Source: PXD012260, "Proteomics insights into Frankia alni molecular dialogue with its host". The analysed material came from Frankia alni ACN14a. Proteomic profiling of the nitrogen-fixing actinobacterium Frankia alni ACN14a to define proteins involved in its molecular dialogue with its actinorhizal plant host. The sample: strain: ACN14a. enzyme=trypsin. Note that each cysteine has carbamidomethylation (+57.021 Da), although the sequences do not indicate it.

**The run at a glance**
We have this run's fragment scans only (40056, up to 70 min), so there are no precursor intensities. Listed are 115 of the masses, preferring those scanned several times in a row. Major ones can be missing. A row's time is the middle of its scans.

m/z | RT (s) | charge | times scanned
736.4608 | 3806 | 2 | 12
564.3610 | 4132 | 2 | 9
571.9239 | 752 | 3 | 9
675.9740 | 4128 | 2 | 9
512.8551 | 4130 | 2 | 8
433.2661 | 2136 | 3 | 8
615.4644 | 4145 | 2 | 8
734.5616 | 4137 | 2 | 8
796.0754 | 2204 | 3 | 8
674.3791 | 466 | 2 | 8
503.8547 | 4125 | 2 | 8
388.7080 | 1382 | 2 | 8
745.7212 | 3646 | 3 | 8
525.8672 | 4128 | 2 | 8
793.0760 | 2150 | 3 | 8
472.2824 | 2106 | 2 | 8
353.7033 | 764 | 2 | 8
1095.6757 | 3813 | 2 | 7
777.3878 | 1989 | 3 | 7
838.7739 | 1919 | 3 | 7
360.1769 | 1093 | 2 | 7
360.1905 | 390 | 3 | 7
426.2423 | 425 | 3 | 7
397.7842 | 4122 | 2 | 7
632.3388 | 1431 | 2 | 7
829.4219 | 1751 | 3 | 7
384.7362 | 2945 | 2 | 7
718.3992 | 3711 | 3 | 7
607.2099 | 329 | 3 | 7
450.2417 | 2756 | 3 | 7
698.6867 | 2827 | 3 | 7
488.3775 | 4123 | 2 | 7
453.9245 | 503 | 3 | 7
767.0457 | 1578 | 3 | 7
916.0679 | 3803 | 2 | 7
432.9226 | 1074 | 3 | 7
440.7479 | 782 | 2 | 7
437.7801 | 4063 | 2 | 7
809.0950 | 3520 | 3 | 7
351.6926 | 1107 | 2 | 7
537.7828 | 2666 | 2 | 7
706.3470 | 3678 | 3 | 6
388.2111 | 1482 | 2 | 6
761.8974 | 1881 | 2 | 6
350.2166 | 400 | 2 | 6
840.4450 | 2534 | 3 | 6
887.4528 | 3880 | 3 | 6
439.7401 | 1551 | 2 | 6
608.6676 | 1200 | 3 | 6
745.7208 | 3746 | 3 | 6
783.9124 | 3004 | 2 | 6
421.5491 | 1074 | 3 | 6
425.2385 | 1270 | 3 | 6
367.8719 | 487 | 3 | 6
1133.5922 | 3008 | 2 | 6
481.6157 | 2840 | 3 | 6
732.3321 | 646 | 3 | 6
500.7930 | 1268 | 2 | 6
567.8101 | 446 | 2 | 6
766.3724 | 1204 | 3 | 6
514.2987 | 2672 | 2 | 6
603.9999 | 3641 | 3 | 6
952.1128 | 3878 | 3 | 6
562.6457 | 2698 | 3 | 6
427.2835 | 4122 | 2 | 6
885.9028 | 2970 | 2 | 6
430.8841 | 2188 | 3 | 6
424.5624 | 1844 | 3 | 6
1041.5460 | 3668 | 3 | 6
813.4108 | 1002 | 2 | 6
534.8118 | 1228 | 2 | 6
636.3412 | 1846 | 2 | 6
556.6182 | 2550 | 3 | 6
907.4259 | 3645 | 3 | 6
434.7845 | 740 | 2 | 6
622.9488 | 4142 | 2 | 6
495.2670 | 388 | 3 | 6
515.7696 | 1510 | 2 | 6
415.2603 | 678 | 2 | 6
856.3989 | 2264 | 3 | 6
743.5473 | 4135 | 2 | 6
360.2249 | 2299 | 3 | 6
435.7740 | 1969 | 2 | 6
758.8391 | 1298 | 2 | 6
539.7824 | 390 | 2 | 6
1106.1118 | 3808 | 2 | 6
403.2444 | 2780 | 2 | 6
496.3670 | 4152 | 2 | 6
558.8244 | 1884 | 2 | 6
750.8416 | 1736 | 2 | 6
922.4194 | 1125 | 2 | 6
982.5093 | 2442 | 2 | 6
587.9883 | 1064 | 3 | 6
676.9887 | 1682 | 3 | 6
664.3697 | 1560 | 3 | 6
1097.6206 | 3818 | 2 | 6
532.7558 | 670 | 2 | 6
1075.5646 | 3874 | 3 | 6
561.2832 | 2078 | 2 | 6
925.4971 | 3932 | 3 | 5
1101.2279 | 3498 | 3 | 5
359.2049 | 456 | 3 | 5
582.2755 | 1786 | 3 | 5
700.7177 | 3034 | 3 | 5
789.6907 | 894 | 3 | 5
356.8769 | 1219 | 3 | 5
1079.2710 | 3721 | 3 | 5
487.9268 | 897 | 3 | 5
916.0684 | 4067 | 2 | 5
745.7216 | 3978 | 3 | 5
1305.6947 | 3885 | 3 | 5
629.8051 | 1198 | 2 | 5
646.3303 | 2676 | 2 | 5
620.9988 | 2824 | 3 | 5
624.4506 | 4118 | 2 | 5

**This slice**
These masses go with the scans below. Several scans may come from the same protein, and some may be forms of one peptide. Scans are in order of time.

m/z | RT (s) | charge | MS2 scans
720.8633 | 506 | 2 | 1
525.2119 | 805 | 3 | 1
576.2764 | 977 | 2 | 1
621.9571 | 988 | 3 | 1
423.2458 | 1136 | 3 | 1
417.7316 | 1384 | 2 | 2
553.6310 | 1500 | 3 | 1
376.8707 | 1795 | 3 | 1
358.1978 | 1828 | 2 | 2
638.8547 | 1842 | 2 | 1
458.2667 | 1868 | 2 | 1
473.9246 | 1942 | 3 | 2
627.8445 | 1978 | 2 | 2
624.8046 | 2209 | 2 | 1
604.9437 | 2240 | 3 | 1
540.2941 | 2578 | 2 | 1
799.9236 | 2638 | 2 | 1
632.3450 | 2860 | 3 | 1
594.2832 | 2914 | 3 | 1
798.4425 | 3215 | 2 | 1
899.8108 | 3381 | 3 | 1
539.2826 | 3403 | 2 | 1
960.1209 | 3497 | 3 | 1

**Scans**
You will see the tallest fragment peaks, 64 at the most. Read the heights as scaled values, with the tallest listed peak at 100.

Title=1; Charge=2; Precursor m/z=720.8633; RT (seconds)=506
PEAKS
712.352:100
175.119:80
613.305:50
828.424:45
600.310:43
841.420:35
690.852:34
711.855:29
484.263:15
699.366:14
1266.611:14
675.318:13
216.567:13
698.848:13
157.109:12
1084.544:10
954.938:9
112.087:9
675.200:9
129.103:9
Sequence: RAEKDLDEATHR - 0.90
From: Ribosome-recycling factor (frr, Q0RDQ6)
Peak assignments: 175.119 y1, 484.263 y4, 613.305 y5, 841.420 y7, 1084.544 y9, 600.310 b5, 828.424 b7, 1266.611 b11, 157.109 y1-H2O, 711.855 precursor-H2O²⁺, 712.352 precursor-NH3²⁺, 112.087 immonium R-NH3

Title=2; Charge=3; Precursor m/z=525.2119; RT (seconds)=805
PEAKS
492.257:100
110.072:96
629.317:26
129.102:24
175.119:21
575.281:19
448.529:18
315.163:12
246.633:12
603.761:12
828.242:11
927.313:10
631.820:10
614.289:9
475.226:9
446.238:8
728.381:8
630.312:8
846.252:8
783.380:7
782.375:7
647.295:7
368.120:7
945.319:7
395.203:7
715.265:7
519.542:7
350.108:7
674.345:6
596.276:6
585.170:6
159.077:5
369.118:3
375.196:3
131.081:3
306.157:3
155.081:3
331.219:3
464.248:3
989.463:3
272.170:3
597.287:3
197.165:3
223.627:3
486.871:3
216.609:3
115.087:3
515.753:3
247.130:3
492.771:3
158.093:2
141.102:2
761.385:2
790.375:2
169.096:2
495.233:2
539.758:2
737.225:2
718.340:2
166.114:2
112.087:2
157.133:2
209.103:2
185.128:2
Sequence: DDHGCCTVHPGYR - 0.99
From: Methyltransferase (FRAAL3694, Q0RJH5)
Peak assignments: 175.119 y1, 395.203 y3, 492.257 y4, 246.633 y4²⁺, 629.317 y5, 315.163 y5²⁺, 728.381 y6, 989.463 y8, 495.233 y8²⁺, 603.761 y10²⁺, 448.529 y11³⁺, 486.871 y12³⁺, 368.120 b3, 585.170 b5, 846.252 b7, 945.319 b8, 158.093 y1-NH3, 475.226 y4-NH3, 350.108 b3-H2O, 828.242 b7-H2O, 927.313 b8-H2O, 519.542 precursor-NH3³⁺, 155.081 internal-PG, 110.072 immonium H, 112.087 immonium R-NH3
Further peaks fit a co-eluting peptide: DSRPASPAAAGAEENK (3+), giving 614.289 b6, 647.295 y6, 718.340 y7, 782.375 b8

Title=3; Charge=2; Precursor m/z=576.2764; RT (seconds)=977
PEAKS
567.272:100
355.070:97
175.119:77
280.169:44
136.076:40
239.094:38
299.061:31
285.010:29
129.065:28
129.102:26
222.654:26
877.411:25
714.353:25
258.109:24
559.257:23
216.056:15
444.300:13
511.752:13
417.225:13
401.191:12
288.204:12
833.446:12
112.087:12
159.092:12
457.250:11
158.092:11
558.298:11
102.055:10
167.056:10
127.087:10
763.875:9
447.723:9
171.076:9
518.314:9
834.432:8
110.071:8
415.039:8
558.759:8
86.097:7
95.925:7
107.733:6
Sequence: EQYGDDRLR - 0.95
From: Regulatory protein (FRAAL5352, Q0REW9)
Peak assignments: 175.119 y1, 288.204 y2, 444.300 y3, 280.169 y4²⁺, 447.723 y7²⁺, 511.752 y8²⁺, 258.109 b2, 158.092 y1-NH3, 714.353 y6-NH3, 877.411 y7-NH3, 102.055 a1, 567.272 precursor-H2O²⁺, 86.097 immonium L/I, 112.087 immonium R-NH3, 136.076 immonium Y

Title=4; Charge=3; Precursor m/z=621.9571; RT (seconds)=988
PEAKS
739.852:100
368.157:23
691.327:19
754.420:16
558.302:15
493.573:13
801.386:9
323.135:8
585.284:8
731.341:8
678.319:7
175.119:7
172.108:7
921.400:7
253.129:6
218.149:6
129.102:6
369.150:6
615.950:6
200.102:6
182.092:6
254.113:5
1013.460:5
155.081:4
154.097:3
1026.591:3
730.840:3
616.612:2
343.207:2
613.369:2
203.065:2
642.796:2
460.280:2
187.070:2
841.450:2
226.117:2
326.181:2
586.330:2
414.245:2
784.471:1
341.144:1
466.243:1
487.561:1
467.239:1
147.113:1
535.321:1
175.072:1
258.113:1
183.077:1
Sequence: QAADPPDRPDAGDSGAPAR - 0.99
From: DUF35 domain-containing protein (FRAAL3605, Q0RJR3)
Peak assignments: 175.119 y1, 343.207 y3, 172.108 y3²⁺, 414.245 y4, 558.302 y6, 801.386 y9, 1013.460 y11, 585.284 y12²⁺, 642.796 y13²⁺, 691.327 y14²⁺, 739.852 y15²⁺, 200.102 b2, 326.181 y3-NH3, 730.840 y15-H2O²⁺, 731.341 y15-NH3²⁺, 182.092 b2-H2O, 183.077 b2-NH3, 253.129 b3-H2O, 254.113 b3-NH3, 368.157 b4-H2O, 615.950 precursor-H2O³⁺, 175.072 internal-DS-CO, 187.070 internal-AD, 203.065 internal-DS, 226.117 internal-GAP, 341.144 internal-PDAG, 466.243 internal-PPDR, 678.319 internal-PPDRPD

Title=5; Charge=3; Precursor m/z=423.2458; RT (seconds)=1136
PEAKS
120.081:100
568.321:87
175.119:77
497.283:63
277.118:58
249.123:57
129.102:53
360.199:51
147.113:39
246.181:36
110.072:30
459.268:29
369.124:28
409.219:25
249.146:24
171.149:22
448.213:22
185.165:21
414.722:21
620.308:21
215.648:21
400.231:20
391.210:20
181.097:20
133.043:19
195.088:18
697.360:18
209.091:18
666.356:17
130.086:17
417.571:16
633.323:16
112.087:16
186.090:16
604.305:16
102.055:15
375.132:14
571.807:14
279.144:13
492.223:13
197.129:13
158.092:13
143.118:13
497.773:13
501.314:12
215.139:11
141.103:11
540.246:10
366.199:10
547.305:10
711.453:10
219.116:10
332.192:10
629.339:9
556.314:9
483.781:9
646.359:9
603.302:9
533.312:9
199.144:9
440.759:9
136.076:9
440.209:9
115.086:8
Sequence: REDRPLGVAVR - 0.90
From: Electron transfer oxidoreductase (FRAAL1031, Q0RRW9)
Peak assignments: 175.119 y1, 501.314 y5, 711.453 y7, 556.314 y10²⁺, 279.144 b4²⁺, 497.773 b9²⁺, 547.305 b10²⁺, 158.092 y1-NH3, 540.246 b4-NH3, 417.571 precursor-NH3³⁺, 102.055 immonium E, 112.087 immonium R-NH3

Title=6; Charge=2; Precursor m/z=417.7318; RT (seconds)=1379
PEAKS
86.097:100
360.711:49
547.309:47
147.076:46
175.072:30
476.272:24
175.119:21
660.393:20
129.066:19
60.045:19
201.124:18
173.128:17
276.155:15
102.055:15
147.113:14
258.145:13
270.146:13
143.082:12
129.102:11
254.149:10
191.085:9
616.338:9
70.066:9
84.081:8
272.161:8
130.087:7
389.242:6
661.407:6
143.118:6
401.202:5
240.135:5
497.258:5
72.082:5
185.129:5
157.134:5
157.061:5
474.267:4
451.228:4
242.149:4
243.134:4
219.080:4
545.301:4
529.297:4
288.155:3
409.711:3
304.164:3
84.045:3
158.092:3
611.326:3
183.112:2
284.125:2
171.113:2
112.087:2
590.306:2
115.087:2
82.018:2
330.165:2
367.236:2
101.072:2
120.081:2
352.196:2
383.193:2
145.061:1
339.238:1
Sequence: SSLASIEK - 0.99
From: Ribosome-recycling factor (frr, Q0RDQ6)
Peak assignments: 147.113 y1, 276.155 y2, 389.242 y3, 476.272 y4, 547.309 y5, 660.393 y6, 175.072 b2, 288.155 b3, 129.102 y1-H2O, 130.087 y1-NH3, 258.145 y2-H2O, 529.297 y5-H2O, 157.061 b2-H2O, 270.146 b3-H2O, 60.045 a1, 147.076 a2, 157.134 internal-LA-CO, 173.128 internal-SL-CO, 183.112 internal-SL-H2O, 185.129 internal-LA, 201.124 internal-SL, 243.134 internal-IE, 254.149 internal-SLA-H2O, 272.161 internal-SLA, 330.165 internal-SIE, 401.202 internal-ASIE, 84.045 immonium E-H2O, 84.081 immonium K-NH3, 86.097 immonium L/I, 102.055 immonium E

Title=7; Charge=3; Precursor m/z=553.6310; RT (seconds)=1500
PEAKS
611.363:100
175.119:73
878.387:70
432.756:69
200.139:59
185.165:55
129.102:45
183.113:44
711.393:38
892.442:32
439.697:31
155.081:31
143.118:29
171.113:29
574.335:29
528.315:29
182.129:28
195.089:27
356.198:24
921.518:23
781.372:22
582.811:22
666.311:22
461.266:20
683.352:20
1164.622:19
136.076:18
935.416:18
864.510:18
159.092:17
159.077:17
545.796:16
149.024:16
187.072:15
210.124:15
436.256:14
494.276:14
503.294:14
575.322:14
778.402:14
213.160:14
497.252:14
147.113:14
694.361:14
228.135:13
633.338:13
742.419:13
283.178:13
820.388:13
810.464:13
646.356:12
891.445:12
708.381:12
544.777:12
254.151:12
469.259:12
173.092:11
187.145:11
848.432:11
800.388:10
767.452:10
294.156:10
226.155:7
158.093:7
Sequence: no peptide assigned
Seems to contain ions of: HGVVTPEQVHASLQR (3+), giving 175.119 y1, 195.089 b2, 294.156 b3, 494.276 b5, 503.294 y4, 574.335 y5, 711.393 y6, 810.464 y7

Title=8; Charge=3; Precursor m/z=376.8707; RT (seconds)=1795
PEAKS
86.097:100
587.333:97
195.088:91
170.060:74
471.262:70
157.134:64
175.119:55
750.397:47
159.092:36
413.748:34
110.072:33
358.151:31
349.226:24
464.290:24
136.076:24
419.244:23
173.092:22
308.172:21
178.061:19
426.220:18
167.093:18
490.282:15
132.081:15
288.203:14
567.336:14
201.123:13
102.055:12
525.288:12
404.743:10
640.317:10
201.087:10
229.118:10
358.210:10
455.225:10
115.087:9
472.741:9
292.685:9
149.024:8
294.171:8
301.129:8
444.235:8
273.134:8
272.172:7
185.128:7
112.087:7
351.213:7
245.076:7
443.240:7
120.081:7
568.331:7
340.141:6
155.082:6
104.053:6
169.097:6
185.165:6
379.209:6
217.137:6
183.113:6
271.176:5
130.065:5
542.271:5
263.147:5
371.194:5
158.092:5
Sequence: ALGHYPAMIR - 0.99
From: Electron transfer oxidoreductase (FRAAL1031, Q0RRW9)
Peak assignments: 175.119 y1, 288.203 y2, 419.244 y3, 490.282 y4, 587.333 y5, 294.171 y5²⁺, 750.397 y6, 444.235 y7²⁺, 472.741 y8²⁺, 185.128 b2, 379.209 b4, 542.271 b5, 158.092 y1-NH3, 271.176 y2-NH3, 157.134 a2, 351.213 a4, 371.194 precursor-NH3³⁺, 167.093 internal-GH-CO, 169.097 internal-PA, 195.088 internal-GH, 273.134 internal-HY-CO, 301.129 internal-HY, 308.172 internal-LGH, 358.151 internal-GHY, 86.097 immonium L/I, 104.053 immonium M, 110.072 immonium H, 112.087 immonium R-NH3, 136.076 immonium Y

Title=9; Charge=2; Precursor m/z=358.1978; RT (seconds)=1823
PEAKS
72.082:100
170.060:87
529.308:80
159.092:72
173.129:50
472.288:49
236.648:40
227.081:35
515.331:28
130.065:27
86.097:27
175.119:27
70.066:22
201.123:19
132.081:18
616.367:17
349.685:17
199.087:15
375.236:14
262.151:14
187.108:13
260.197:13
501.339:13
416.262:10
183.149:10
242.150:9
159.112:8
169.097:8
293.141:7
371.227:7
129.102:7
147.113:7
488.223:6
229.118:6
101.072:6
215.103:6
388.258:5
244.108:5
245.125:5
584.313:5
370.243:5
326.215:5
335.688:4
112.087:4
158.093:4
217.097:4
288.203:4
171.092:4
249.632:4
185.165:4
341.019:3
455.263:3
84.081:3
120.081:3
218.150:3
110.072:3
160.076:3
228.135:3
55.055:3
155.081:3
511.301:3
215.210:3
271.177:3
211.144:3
Sequence: unidentified

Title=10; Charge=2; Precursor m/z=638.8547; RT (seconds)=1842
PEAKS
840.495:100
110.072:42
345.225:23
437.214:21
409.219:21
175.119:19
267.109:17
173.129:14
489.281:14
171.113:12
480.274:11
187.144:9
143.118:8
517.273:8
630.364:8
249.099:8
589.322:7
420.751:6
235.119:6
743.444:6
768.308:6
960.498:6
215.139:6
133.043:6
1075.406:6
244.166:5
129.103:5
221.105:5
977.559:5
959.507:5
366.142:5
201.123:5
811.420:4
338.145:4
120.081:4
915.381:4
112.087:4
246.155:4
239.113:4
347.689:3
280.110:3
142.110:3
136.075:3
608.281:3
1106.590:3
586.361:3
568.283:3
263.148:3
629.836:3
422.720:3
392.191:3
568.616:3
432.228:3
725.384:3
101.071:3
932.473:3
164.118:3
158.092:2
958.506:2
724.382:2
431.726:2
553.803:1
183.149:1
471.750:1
Sequence: VAEHPLLGDGIR - 0.99
From: Methyltransferase (FRAAL3694, Q0RJH5)
Peak assignments: 175.119 y1, 345.225 y3, 517.273 y5, 630.364 y6, 743.444 y7, 840.495 y8, 420.751 y8²⁺, 977.559 y9, 489.281 y9²⁺, 1106.590 y10, 553.803 y10²⁺, 589.322 y11²⁺, 171.113 b2, 437.214 b4, 158.092 y1-NH3, 480.274 y9-H2O²⁺, 143.118 a2, 409.219 a4, 235.119 internal-HP, 239.113 internal-EH-CO, 249.099 internal-EH-H2O, 267.109 internal-EH, 338.145 internal-AEH, 110.072 immonium H, 112.087 immonium R-NH3

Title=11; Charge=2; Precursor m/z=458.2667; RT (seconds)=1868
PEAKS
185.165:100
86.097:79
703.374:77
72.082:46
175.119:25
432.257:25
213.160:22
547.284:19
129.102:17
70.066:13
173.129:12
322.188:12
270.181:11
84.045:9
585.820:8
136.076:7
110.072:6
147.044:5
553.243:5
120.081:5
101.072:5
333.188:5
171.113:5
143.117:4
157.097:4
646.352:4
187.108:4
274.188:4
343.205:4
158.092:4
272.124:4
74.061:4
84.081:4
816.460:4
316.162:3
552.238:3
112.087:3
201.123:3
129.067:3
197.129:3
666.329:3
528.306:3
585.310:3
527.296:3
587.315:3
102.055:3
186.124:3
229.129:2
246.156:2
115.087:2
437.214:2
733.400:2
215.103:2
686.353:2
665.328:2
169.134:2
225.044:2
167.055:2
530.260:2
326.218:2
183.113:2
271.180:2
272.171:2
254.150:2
Sequence: VIGVDVSAR - 0.99
From: Methyltransferase (FRAAL3694, Q0RJH5)
Peak assignments: 175.119 y1, 246.156 y2, 333.188 y3, 432.257 y4, 547.284 y5, 646.352 y6, 703.374 y7, 816.460 y8, 213.160 b2, 270.181 b3, 158.092 y1-NH3, 229.129 y2-NH3, 316.162 y3-NH3, 530.260 y5-NH3, 686.353 y7-NH3, 185.165 a2, 129.102 internal-GV-CO, 143.117 internal-IG-CO, 157.097 internal-GV, 171.113 internal-IG, 187.108 internal-VS, 215.103 internal-VD, 272.124 internal-GVD, 72.082 immonium V, 86.097 immonium L/I, 112.087 immonium R-NH3

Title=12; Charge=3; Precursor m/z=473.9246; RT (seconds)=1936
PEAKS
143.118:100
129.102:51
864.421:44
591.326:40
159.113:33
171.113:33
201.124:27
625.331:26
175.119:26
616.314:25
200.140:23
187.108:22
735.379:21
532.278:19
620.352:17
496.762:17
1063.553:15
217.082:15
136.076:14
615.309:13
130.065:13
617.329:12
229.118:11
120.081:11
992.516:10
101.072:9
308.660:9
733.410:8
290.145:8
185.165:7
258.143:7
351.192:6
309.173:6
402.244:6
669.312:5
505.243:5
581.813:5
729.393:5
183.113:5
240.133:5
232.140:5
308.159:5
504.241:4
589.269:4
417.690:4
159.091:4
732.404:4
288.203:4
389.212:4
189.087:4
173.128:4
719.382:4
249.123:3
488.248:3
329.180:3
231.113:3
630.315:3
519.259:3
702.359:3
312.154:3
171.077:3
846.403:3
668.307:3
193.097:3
Sequence: AVSVAKEDFANIR - 0.99
From: Ribosome-recycling factor (frr, Q0RDQ6)
Peak assignments: 175.119 y1, 288.203 y2, 402.244 y3, 620.352 y5, 735.379 y6, 864.421 y7, 992.516 y8, 496.762 y8²⁺, 1063.553 y9, 532.278 y9²⁺, 581.813 y10²⁺, 625.331 y11²⁺, 171.113 b2, 258.143 b3, 846.403 y7-H2O, 488.248 y8-NH3²⁺, 240.133 b3-H2O, 143.118 a2, 159.113 internal-VS-CO, 187.108 internal-VS, 200.140 internal-AK, 329.180 internal-AKE, 120.081 immonium F

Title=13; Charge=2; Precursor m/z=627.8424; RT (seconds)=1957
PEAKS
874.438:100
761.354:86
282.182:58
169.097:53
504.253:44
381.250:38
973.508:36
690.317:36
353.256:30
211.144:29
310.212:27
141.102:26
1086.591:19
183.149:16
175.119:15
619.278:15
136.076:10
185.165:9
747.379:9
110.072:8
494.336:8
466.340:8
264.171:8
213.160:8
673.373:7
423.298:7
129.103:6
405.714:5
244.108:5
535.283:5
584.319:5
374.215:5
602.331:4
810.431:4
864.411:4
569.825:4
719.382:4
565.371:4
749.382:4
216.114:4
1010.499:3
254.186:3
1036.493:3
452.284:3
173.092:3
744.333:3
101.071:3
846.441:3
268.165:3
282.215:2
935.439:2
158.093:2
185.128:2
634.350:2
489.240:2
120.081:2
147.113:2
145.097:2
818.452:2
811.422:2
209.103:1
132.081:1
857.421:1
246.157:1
Sequence: APLVIAADGNSAR - 0.99
From: Electron transfer oxidoreductase (FRAAL1031, Q0RRW9)
Peak assignments: 175.119 y1, 246.157 y2, 504.253 y5, 619.278 y6, 690.317 y7, 761.354 y8, 874.438 y9, 973.508 y10, 1086.591 y11, 169.097 b2, 282.182 b3, 381.250 b4, 494.336 b5, 565.371 b6, 158.093 y1-NH3, 744.333 y8-NH3, 535.283 y11-NH3²⁺, 264.171 b3-H2O, 141.102 a2, 254.186 a3, 353.256 a4, 466.340 a5, 183.149 internal-PL-CO, 185.128 internal-IA, 185.165 internal-LV-CO, 211.144 internal-PL, 213.160 internal-LV, 310.212 internal-PLV, 423.298 internal-PLVI

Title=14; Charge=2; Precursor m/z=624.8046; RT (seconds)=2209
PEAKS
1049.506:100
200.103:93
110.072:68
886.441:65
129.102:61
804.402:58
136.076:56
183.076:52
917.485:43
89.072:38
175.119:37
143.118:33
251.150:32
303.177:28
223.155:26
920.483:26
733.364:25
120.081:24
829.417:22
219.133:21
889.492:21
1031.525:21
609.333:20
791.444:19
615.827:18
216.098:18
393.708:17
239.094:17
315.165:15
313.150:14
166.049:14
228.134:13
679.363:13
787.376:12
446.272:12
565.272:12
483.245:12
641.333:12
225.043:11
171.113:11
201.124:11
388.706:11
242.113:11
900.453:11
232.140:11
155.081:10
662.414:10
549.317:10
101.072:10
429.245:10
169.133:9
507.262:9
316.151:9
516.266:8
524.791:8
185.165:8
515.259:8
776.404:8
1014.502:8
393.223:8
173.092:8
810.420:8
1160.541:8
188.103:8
Sequence: AQYGGYYTLGR - 0.99
From: Electron transfer oxidoreductase (FRAAL1031, Q0RRW9)
Peak assignments: 175.119 y1, 232.140 y2, 446.272 y4, 609.333 y5, 829.417 y7, 886.441 y8, 1049.506 y9, 200.103 b2, 429.245 y4-NH3, 1160.541 y10-NH3, 183.076 b2-NH3, 101.072 immonium Q, 136.076 immonium Y

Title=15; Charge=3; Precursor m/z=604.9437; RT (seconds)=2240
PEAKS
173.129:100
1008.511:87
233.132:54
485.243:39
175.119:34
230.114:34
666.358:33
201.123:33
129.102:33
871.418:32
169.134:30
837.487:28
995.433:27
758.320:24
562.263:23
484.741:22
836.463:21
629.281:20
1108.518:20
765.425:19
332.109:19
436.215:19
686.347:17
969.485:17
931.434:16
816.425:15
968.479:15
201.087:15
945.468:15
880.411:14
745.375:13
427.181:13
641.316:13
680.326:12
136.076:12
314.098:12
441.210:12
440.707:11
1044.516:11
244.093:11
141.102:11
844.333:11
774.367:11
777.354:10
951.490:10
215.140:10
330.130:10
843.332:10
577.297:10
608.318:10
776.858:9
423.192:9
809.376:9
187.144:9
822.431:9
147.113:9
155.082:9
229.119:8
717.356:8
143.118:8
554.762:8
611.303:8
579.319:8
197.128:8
Sequence: M[Oxidation]IDDTLLDAEEKM[Oxidation]EK - 0.99
From: Ribosome-recycling factor (frr, Q0RDQ6)
Peak assignments: 147.113 y1, 423.192 y3, 680.326 y5, 809.376 y6, 880.411 y7, 440.707 y7²⁺, 995.433 y8, 1108.518 y9, 554.762 y9²⁺, 611.303 y10²⁺, 776.858 y13²⁺, 129.102 y1-H2O, 745.375 y6-CH4SO, 931.434 y8-CH4SO, 1044.516 y9-CH4SO, 197.128 b2-CH4SO, 427.181 b4-CH4SO, 641.316 b6-CH4SO, 233.132 a2, 441.210 y7²⁺ M+1, 777.354 y13²⁺ M+1

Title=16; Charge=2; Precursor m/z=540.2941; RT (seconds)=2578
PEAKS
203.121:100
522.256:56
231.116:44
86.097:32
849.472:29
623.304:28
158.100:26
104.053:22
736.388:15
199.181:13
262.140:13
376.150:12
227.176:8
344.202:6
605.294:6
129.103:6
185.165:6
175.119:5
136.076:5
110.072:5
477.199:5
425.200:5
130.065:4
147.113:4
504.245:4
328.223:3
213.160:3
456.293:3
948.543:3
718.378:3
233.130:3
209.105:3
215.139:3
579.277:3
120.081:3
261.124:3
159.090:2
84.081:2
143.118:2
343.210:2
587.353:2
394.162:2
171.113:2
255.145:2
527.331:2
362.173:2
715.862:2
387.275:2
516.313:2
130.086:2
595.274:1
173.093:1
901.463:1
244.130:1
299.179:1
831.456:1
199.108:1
Sequence: MVIITPYDK - 0.99
From: Ribosome-recycling factor (frr, Q0RDQ6)
Peak assignments: 147.113 y1, 262.140 y2, 425.200 y3, 522.256 y4, 623.304 y5, 736.388 y6, 849.472 y7, 948.543 y8, 231.116 b2, 344.202 b3, 129.103 y1-H2O, 130.086 y1-NH3, 244.130 y2-H2O, 504.245 y4-H2O, 605.294 y5-H2O, 718.378 y6-H2O, 831.456 y7-H2O, 203.121 a2, 171.113 internal-TP-CO, 185.165 internal-VI-CO, 199.108 internal-TP, 199.181 internal-II-CO, 213.160 internal-VI, 215.139 internal-IT, 227.176 internal-II, 233.130 internal-PY-CO, 261.124 internal-PY, 328.223 internal-IIT, 362.173 internal-TPY, 376.150 internal-PYD, 477.199 internal-TPYD, 84.081 immonium K-NH3, 86.097 immonium L/I, 104.053 immonium M, 136.076 immonium Y

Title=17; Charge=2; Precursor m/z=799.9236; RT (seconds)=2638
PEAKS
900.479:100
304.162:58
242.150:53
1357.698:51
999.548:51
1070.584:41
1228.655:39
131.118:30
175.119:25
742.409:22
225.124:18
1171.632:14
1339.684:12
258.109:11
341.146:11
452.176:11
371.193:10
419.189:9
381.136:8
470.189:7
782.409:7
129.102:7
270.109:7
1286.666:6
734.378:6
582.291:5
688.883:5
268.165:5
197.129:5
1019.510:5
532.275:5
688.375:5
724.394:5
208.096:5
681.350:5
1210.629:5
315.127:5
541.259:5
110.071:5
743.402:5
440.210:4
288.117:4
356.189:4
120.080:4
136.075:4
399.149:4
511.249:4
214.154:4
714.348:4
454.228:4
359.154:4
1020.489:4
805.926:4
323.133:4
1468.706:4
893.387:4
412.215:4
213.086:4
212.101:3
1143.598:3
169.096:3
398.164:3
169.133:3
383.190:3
Sequence: LQEGTAVTGPLLDER - 0.99
From: Electron transfer oxidoreductase (FRAAL1031, Q0RRW9)
Peak assignments: 175.119 y1, 304.162 y2, 419.189 y3, 532.275 y4, 742.409 y6, 900.479 y8, 999.548 y9, 1070.584 y10, 1171.632 y11, 1228.655 y12, 1357.698 y13, 242.150 b2, 371.193 b3, 724.394 y6-H2O, 1339.684 y13-H2O, 734.378 y14-H2O²⁺, 225.124 b2-NH3, 511.249 b5-H2O, 582.291 b6-H2O, 681.350 b7-H2O, 782.409 b8-H2O, 214.154 a2, 258.109 internal-QE, 268.165 internal-GPL, 270.109 internal-EGT-H2O, 288.117 internal-EGT, 359.154 internal-EGTA

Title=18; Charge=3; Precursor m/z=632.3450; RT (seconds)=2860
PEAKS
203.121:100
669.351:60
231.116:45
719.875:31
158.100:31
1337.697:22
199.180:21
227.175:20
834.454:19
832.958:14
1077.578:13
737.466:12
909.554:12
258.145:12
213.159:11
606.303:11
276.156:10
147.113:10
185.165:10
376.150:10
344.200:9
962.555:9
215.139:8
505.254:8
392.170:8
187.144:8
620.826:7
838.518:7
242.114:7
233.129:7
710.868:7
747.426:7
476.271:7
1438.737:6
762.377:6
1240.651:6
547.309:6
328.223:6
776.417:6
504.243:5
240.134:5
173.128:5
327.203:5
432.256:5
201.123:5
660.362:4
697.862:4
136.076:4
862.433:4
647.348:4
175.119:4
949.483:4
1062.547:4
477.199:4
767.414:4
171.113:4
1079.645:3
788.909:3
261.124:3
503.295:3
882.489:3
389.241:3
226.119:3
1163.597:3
Compared with scan 16, this peptide measures about 815.44 Da heavier. Shared peaks include that scan's b2, b3 and y1. Moved by the same mass: that scan's y2 to 1077.578 (y10 here), y3 to 1240.651 (y11 here), y4 to 1337.697 (y12 here), y5 to 1438.737 (y13 here).
Sequence: MVIITPYDKSSLASIEK - 0.99
From: Ribosome-recycling factor (frr, Q0RDQ6)
Peak assignments: 147.113 y1, 276.156 y2, 389.241 y3, 476.271 y4, 547.309 y5, 747.426 y7, 834.454 y8, 962.555 y9, 1077.578 y10, 1240.651 y11, 620.826 y11²⁺, 1337.697 y12, 669.351 y12²⁺, 1438.737 y13, 719.875 y13²⁺, 776.417 y14²⁺, 832.958 y15²⁺, 882.489 y16²⁺, 231.116 b2, 344.200 b3, 258.145 y2-H2O, 710.868 y13-H2O²⁺, 767.414 y14-H2O²⁺, 203.121 a2, 173.128 internal-SL-CO, 185.165 internal-VI-CO, 187.144 internal-IT-CO, 199.180 internal-II-CO, 201.123 internal-SL, 213.159 internal-VI, 215.139 internal-IT, 227.175 internal-II, 233.129 internal-PY-CO, 261.124 internal-PY, 328.223 internal-IIT, 376.150 internal-PYD, 477.199 internal-TPYD, 504.243 internal-PYDK, 136.076 immonium Y

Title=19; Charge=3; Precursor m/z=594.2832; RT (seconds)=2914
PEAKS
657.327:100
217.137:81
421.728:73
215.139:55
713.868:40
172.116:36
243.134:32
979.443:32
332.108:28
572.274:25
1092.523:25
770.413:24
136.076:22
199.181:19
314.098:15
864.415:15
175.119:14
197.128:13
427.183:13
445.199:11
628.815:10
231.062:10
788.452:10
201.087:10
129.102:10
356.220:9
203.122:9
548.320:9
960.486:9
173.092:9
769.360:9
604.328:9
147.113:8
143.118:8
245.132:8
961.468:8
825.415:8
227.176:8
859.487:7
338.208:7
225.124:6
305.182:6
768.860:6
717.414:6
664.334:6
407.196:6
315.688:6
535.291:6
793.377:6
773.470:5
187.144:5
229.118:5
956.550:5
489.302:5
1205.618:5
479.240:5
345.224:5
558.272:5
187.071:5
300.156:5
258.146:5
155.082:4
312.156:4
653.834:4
Sequence: MIDDTLLDAEEKMEK - 0.99
From: Ribosome-recycling factor (frr, Q0RDQ6)
Peak assignments: 147.113 y1, 407.196 y3, 535.291 y4, 664.334 y5, 793.377 y6, 864.415 y7, 979.443 y8, 1092.523 y9, 1205.618 y10, 653.834 y11²⁺, 768.860 y13²⁺, 245.132 b2, 129.102 y1-H2O, 258.146 y2-H2O, 217.137 a2, 300.156 internal-LDA, 314.098 internal-DDT-H2O, 332.108 internal-DDT, 769.360 y13²⁺ M+1

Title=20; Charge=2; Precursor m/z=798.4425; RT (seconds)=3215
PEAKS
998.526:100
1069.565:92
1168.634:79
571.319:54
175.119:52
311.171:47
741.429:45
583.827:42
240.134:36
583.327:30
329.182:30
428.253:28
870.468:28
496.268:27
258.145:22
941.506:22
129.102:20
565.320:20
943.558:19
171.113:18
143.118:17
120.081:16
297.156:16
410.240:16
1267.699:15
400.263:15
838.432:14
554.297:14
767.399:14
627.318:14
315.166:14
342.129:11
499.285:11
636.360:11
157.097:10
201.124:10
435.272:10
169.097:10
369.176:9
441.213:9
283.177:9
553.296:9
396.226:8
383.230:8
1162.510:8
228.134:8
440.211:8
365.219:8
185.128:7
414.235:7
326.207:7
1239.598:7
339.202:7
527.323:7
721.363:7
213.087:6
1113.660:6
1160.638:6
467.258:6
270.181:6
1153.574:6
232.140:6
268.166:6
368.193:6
Sequence: GLSAVVAGAEGLPLADR - 0.99
From: Methyltransferase (FRAAL3694, Q0RJH5)
Peak assignments: 175.119 y1, 571.319 y5, 741.429 y7, 870.468 y8, 941.506 y9, 998.526 y10, 1069.565 y11, 1168.634 y12, 1267.699 y13, 171.113 b2, 258.145 b3, 329.182 b4, 428.253 b5, 527.323 b6, 554.297 y5-NH3, 240.134 b3-H2O, 311.171 b4-H2O, 410.240 b5-H2O, 143.118 a2, 185.128 internal-LA, 201.124 internal-LS, 228.134 internal-VAG, 268.166 internal-GLP, 270.181 internal-AVV

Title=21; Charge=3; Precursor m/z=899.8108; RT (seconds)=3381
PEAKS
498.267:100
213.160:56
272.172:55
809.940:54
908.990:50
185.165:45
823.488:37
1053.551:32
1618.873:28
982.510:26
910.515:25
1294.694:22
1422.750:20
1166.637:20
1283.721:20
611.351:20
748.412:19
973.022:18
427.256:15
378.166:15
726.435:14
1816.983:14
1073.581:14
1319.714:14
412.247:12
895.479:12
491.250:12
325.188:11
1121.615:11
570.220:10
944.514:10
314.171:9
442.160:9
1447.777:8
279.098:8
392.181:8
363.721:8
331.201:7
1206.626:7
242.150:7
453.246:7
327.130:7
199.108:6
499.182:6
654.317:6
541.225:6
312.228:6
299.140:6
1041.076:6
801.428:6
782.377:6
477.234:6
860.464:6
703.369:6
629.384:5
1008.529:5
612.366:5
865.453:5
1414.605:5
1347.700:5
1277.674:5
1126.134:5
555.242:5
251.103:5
Sequence: IVVDYYGAPTPVQQLASFHIPEPR - 0.90
From: Ribosome-recycling factor (frr, Q0RDQ6)
Peak assignments: 272.172 y2, 498.267 y4, 611.351 y5, 748.412 y6, 895.479 y7, 982.510 y8, 1053.551 y9, 1166.637 y10, 1294.694 y11, 1422.750 y12, 1618.873 y14, 809.940 y14²⁺, 860.464 y15²⁺, 1816.983 y16, 908.990 y16²⁺, 944.514 y17²⁺, 973.022 y18²⁺, 213.160 b2, 312.228 b3, 427.256 b4, 1277.674 y11-NH3, 703.369 y12-NH3²⁺, 801.428 y14-NH3²⁺, 185.165 a2, 199.108 internal-PT, 242.150 internal-QL, 251.103 internal-DY-CO, 279.098 internal-DY, 314.171 internal-VVD, 325.188 internal-PVQ, 378.166 internal-VDY, 442.160 internal-DYY, 453.246 internal-PVQQ, 477.234 internal-VVDY, 499.182 internal-DYYG

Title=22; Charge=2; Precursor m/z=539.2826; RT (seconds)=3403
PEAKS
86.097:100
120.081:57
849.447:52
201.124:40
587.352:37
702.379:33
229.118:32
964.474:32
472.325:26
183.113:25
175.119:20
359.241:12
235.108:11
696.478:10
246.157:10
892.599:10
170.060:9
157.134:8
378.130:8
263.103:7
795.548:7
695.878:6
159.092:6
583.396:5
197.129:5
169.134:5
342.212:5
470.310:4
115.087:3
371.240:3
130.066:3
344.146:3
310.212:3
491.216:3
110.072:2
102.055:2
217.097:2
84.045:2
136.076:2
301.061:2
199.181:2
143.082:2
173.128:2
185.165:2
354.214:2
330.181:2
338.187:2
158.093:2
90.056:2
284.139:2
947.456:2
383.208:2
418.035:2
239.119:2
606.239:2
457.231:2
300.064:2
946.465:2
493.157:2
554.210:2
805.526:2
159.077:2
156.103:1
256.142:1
Sequence: LDFDDLLAR - 0.99
From: Electron transfer oxidoreductase (FRAAL1031, Q0RRW9)
Peak assignments: 175.119 y1, 246.157 y2, 359.241 y3, 472.325 y4, 587.352 y5, 702.379 y6, 849.447 y7, 964.474 y8, 229.118 b2, 491.216 b4, 606.239 b5, 158.093 y1-NH3, 342.212 y3-NH3, 946.465 y8-H2O, 947.456 y8-NH3, 201.124 a2, 235.108 internal-DF-CO, 263.103 internal-DF, 344.146 internal-DDL, 378.130 internal-DFD, 457.231 internal-DDLL, 493.157 internal-DFDD, 86.097 immonium L/I, 120.081 immonium F

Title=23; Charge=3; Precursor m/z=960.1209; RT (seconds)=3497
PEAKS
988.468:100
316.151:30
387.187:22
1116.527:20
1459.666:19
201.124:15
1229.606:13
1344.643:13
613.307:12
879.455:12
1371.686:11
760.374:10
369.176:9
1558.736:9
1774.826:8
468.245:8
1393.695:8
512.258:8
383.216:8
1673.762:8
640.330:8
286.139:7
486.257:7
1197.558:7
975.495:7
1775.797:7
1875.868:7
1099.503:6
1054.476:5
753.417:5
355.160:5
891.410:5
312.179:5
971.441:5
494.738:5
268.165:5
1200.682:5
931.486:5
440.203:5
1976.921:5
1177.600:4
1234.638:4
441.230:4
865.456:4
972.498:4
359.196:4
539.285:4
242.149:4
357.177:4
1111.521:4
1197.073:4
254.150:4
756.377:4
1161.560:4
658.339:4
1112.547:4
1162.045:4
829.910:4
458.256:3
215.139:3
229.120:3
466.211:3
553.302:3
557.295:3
Sequence: SLDAVATIMTTTDVDDLQPMFTEAHR - 0.99
From: Methyltransferase (FRAAL3694, Q0RJH5)
Peak assignments: 312.179 y2, 383.216 y3, 512.258 y4, 613.307 y5, 760.374 y6, 891.410 y7, 988.468 y8, 494.738 y8²⁺, 1116.527 y9, 1229.606 y10, 1344.643 y11, 1459.666 y12, 1558.736 y13, 1673.762 y14, 1875.868 y16, 1976.921 y17, 1054.476 y18²⁺, 1197.073 y21²⁺, 201.124 b2, 316.151 b3, 387.187 b4, 486.257 b5, 557.295 b6, 658.339 b7, 971.441 y8-NH3, 1099.503 y9-NH3, 369.176 b4-H2O, 468.245 b5-H2O, 539.285 b6-H2O, 640.330 b7-H2O, 753.417 b8-H2O, 359.196 a4, 215.139 internal-TI, 229.120 internal-LD, 242.149 internal-LQ, 286.139 internal-DAV, 357.177 internal-DLQ

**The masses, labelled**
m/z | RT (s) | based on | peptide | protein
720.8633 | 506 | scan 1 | RAEKDLDEATHR | frr
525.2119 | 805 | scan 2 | DDHGCCTVHPGYR | Methyltransferase (Q0RJH5)
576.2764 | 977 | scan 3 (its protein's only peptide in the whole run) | EQYGDDRLR | Regulatory protein (Q0REW9) (rests on one peptide)
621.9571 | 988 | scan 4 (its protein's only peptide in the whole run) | QAADPPDRPDAGDSGAPAR | DUF35 domain-containing protein (Q0RJR3) (rests on one peptide)
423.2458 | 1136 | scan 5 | REDRPLGVAVR | Electron transfer oxidoreductase (Q0RRW9)
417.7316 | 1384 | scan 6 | SSLASIEK | frr
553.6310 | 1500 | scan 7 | not assigned | -
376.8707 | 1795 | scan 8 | ALGHYPAMIR | Electron transfer oxidoreductase (Q0RRW9)
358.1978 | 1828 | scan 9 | not assigned | -
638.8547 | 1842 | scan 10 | VAEHPLLGDGIR | Methyltransferase (Q0RJH5)
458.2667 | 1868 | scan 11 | VIGVDVSAR | Methyltransferase (Q0RJH5)
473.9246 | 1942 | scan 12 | AVSVAKEDFANIR | frr
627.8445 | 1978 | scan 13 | APLVIAADGNSAR | Electron transfer oxidoreductase (Q0RRW9)
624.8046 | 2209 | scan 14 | AQYGGYYTLGR | Electron transfer oxidoreductase (Q0RRW9)
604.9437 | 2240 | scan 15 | M[Oxidation]IDDTLLDAEEKM[Oxidation]EK | frr
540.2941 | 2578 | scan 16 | MVIITPYDK | frr
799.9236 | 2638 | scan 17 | LQEGTAVTGPLLDER | Electron transfer oxidoreductase (Q0RRW9)
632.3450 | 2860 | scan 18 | MVIITPYDKSSLASIEK | frr
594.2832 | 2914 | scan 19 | MIDDTLLDAEEKMEK | frr
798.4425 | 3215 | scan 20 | GLSAVVAGAEGLPLADR | Methyltransferase (Q0RJH5)
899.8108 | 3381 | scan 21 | IVVDYYGAPTPVQQLASFHIPEPR | frr
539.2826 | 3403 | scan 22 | LDFDDLLAR | Electron transfer oxidoreductase (Q0RRW9)
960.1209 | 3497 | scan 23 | SLDAVATIMTTTDVDDLQPMFTEAHR | Methyltransferase (Q0RJH5)

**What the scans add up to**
- Scans 1, 6, 12, 15, 16, 18, 19 and 21: 7 peptides of Ribosome-recycling factor (frr, Q0RDQ6). These scans cover residues 1-28, 40-80 and 155-166 of its 185 residues.
- Scans 2, 10, 11, 20 and 23: 5 peptides of Methyltransferase (FRAAL3694, Q0RJH5). These scans cover residues 77-85, 94-136, 161-173 and 178-189 of its 241 residues.
- Scans 5, 8, 13, 14, 17 and 22: 6 peptides of Electron transfer oxidoreductase (FRAAL1031, Q0RRW9). These scans cover residues 118-126, 135-149, 171-183, 193-203 and 357-377 of its 436 residues.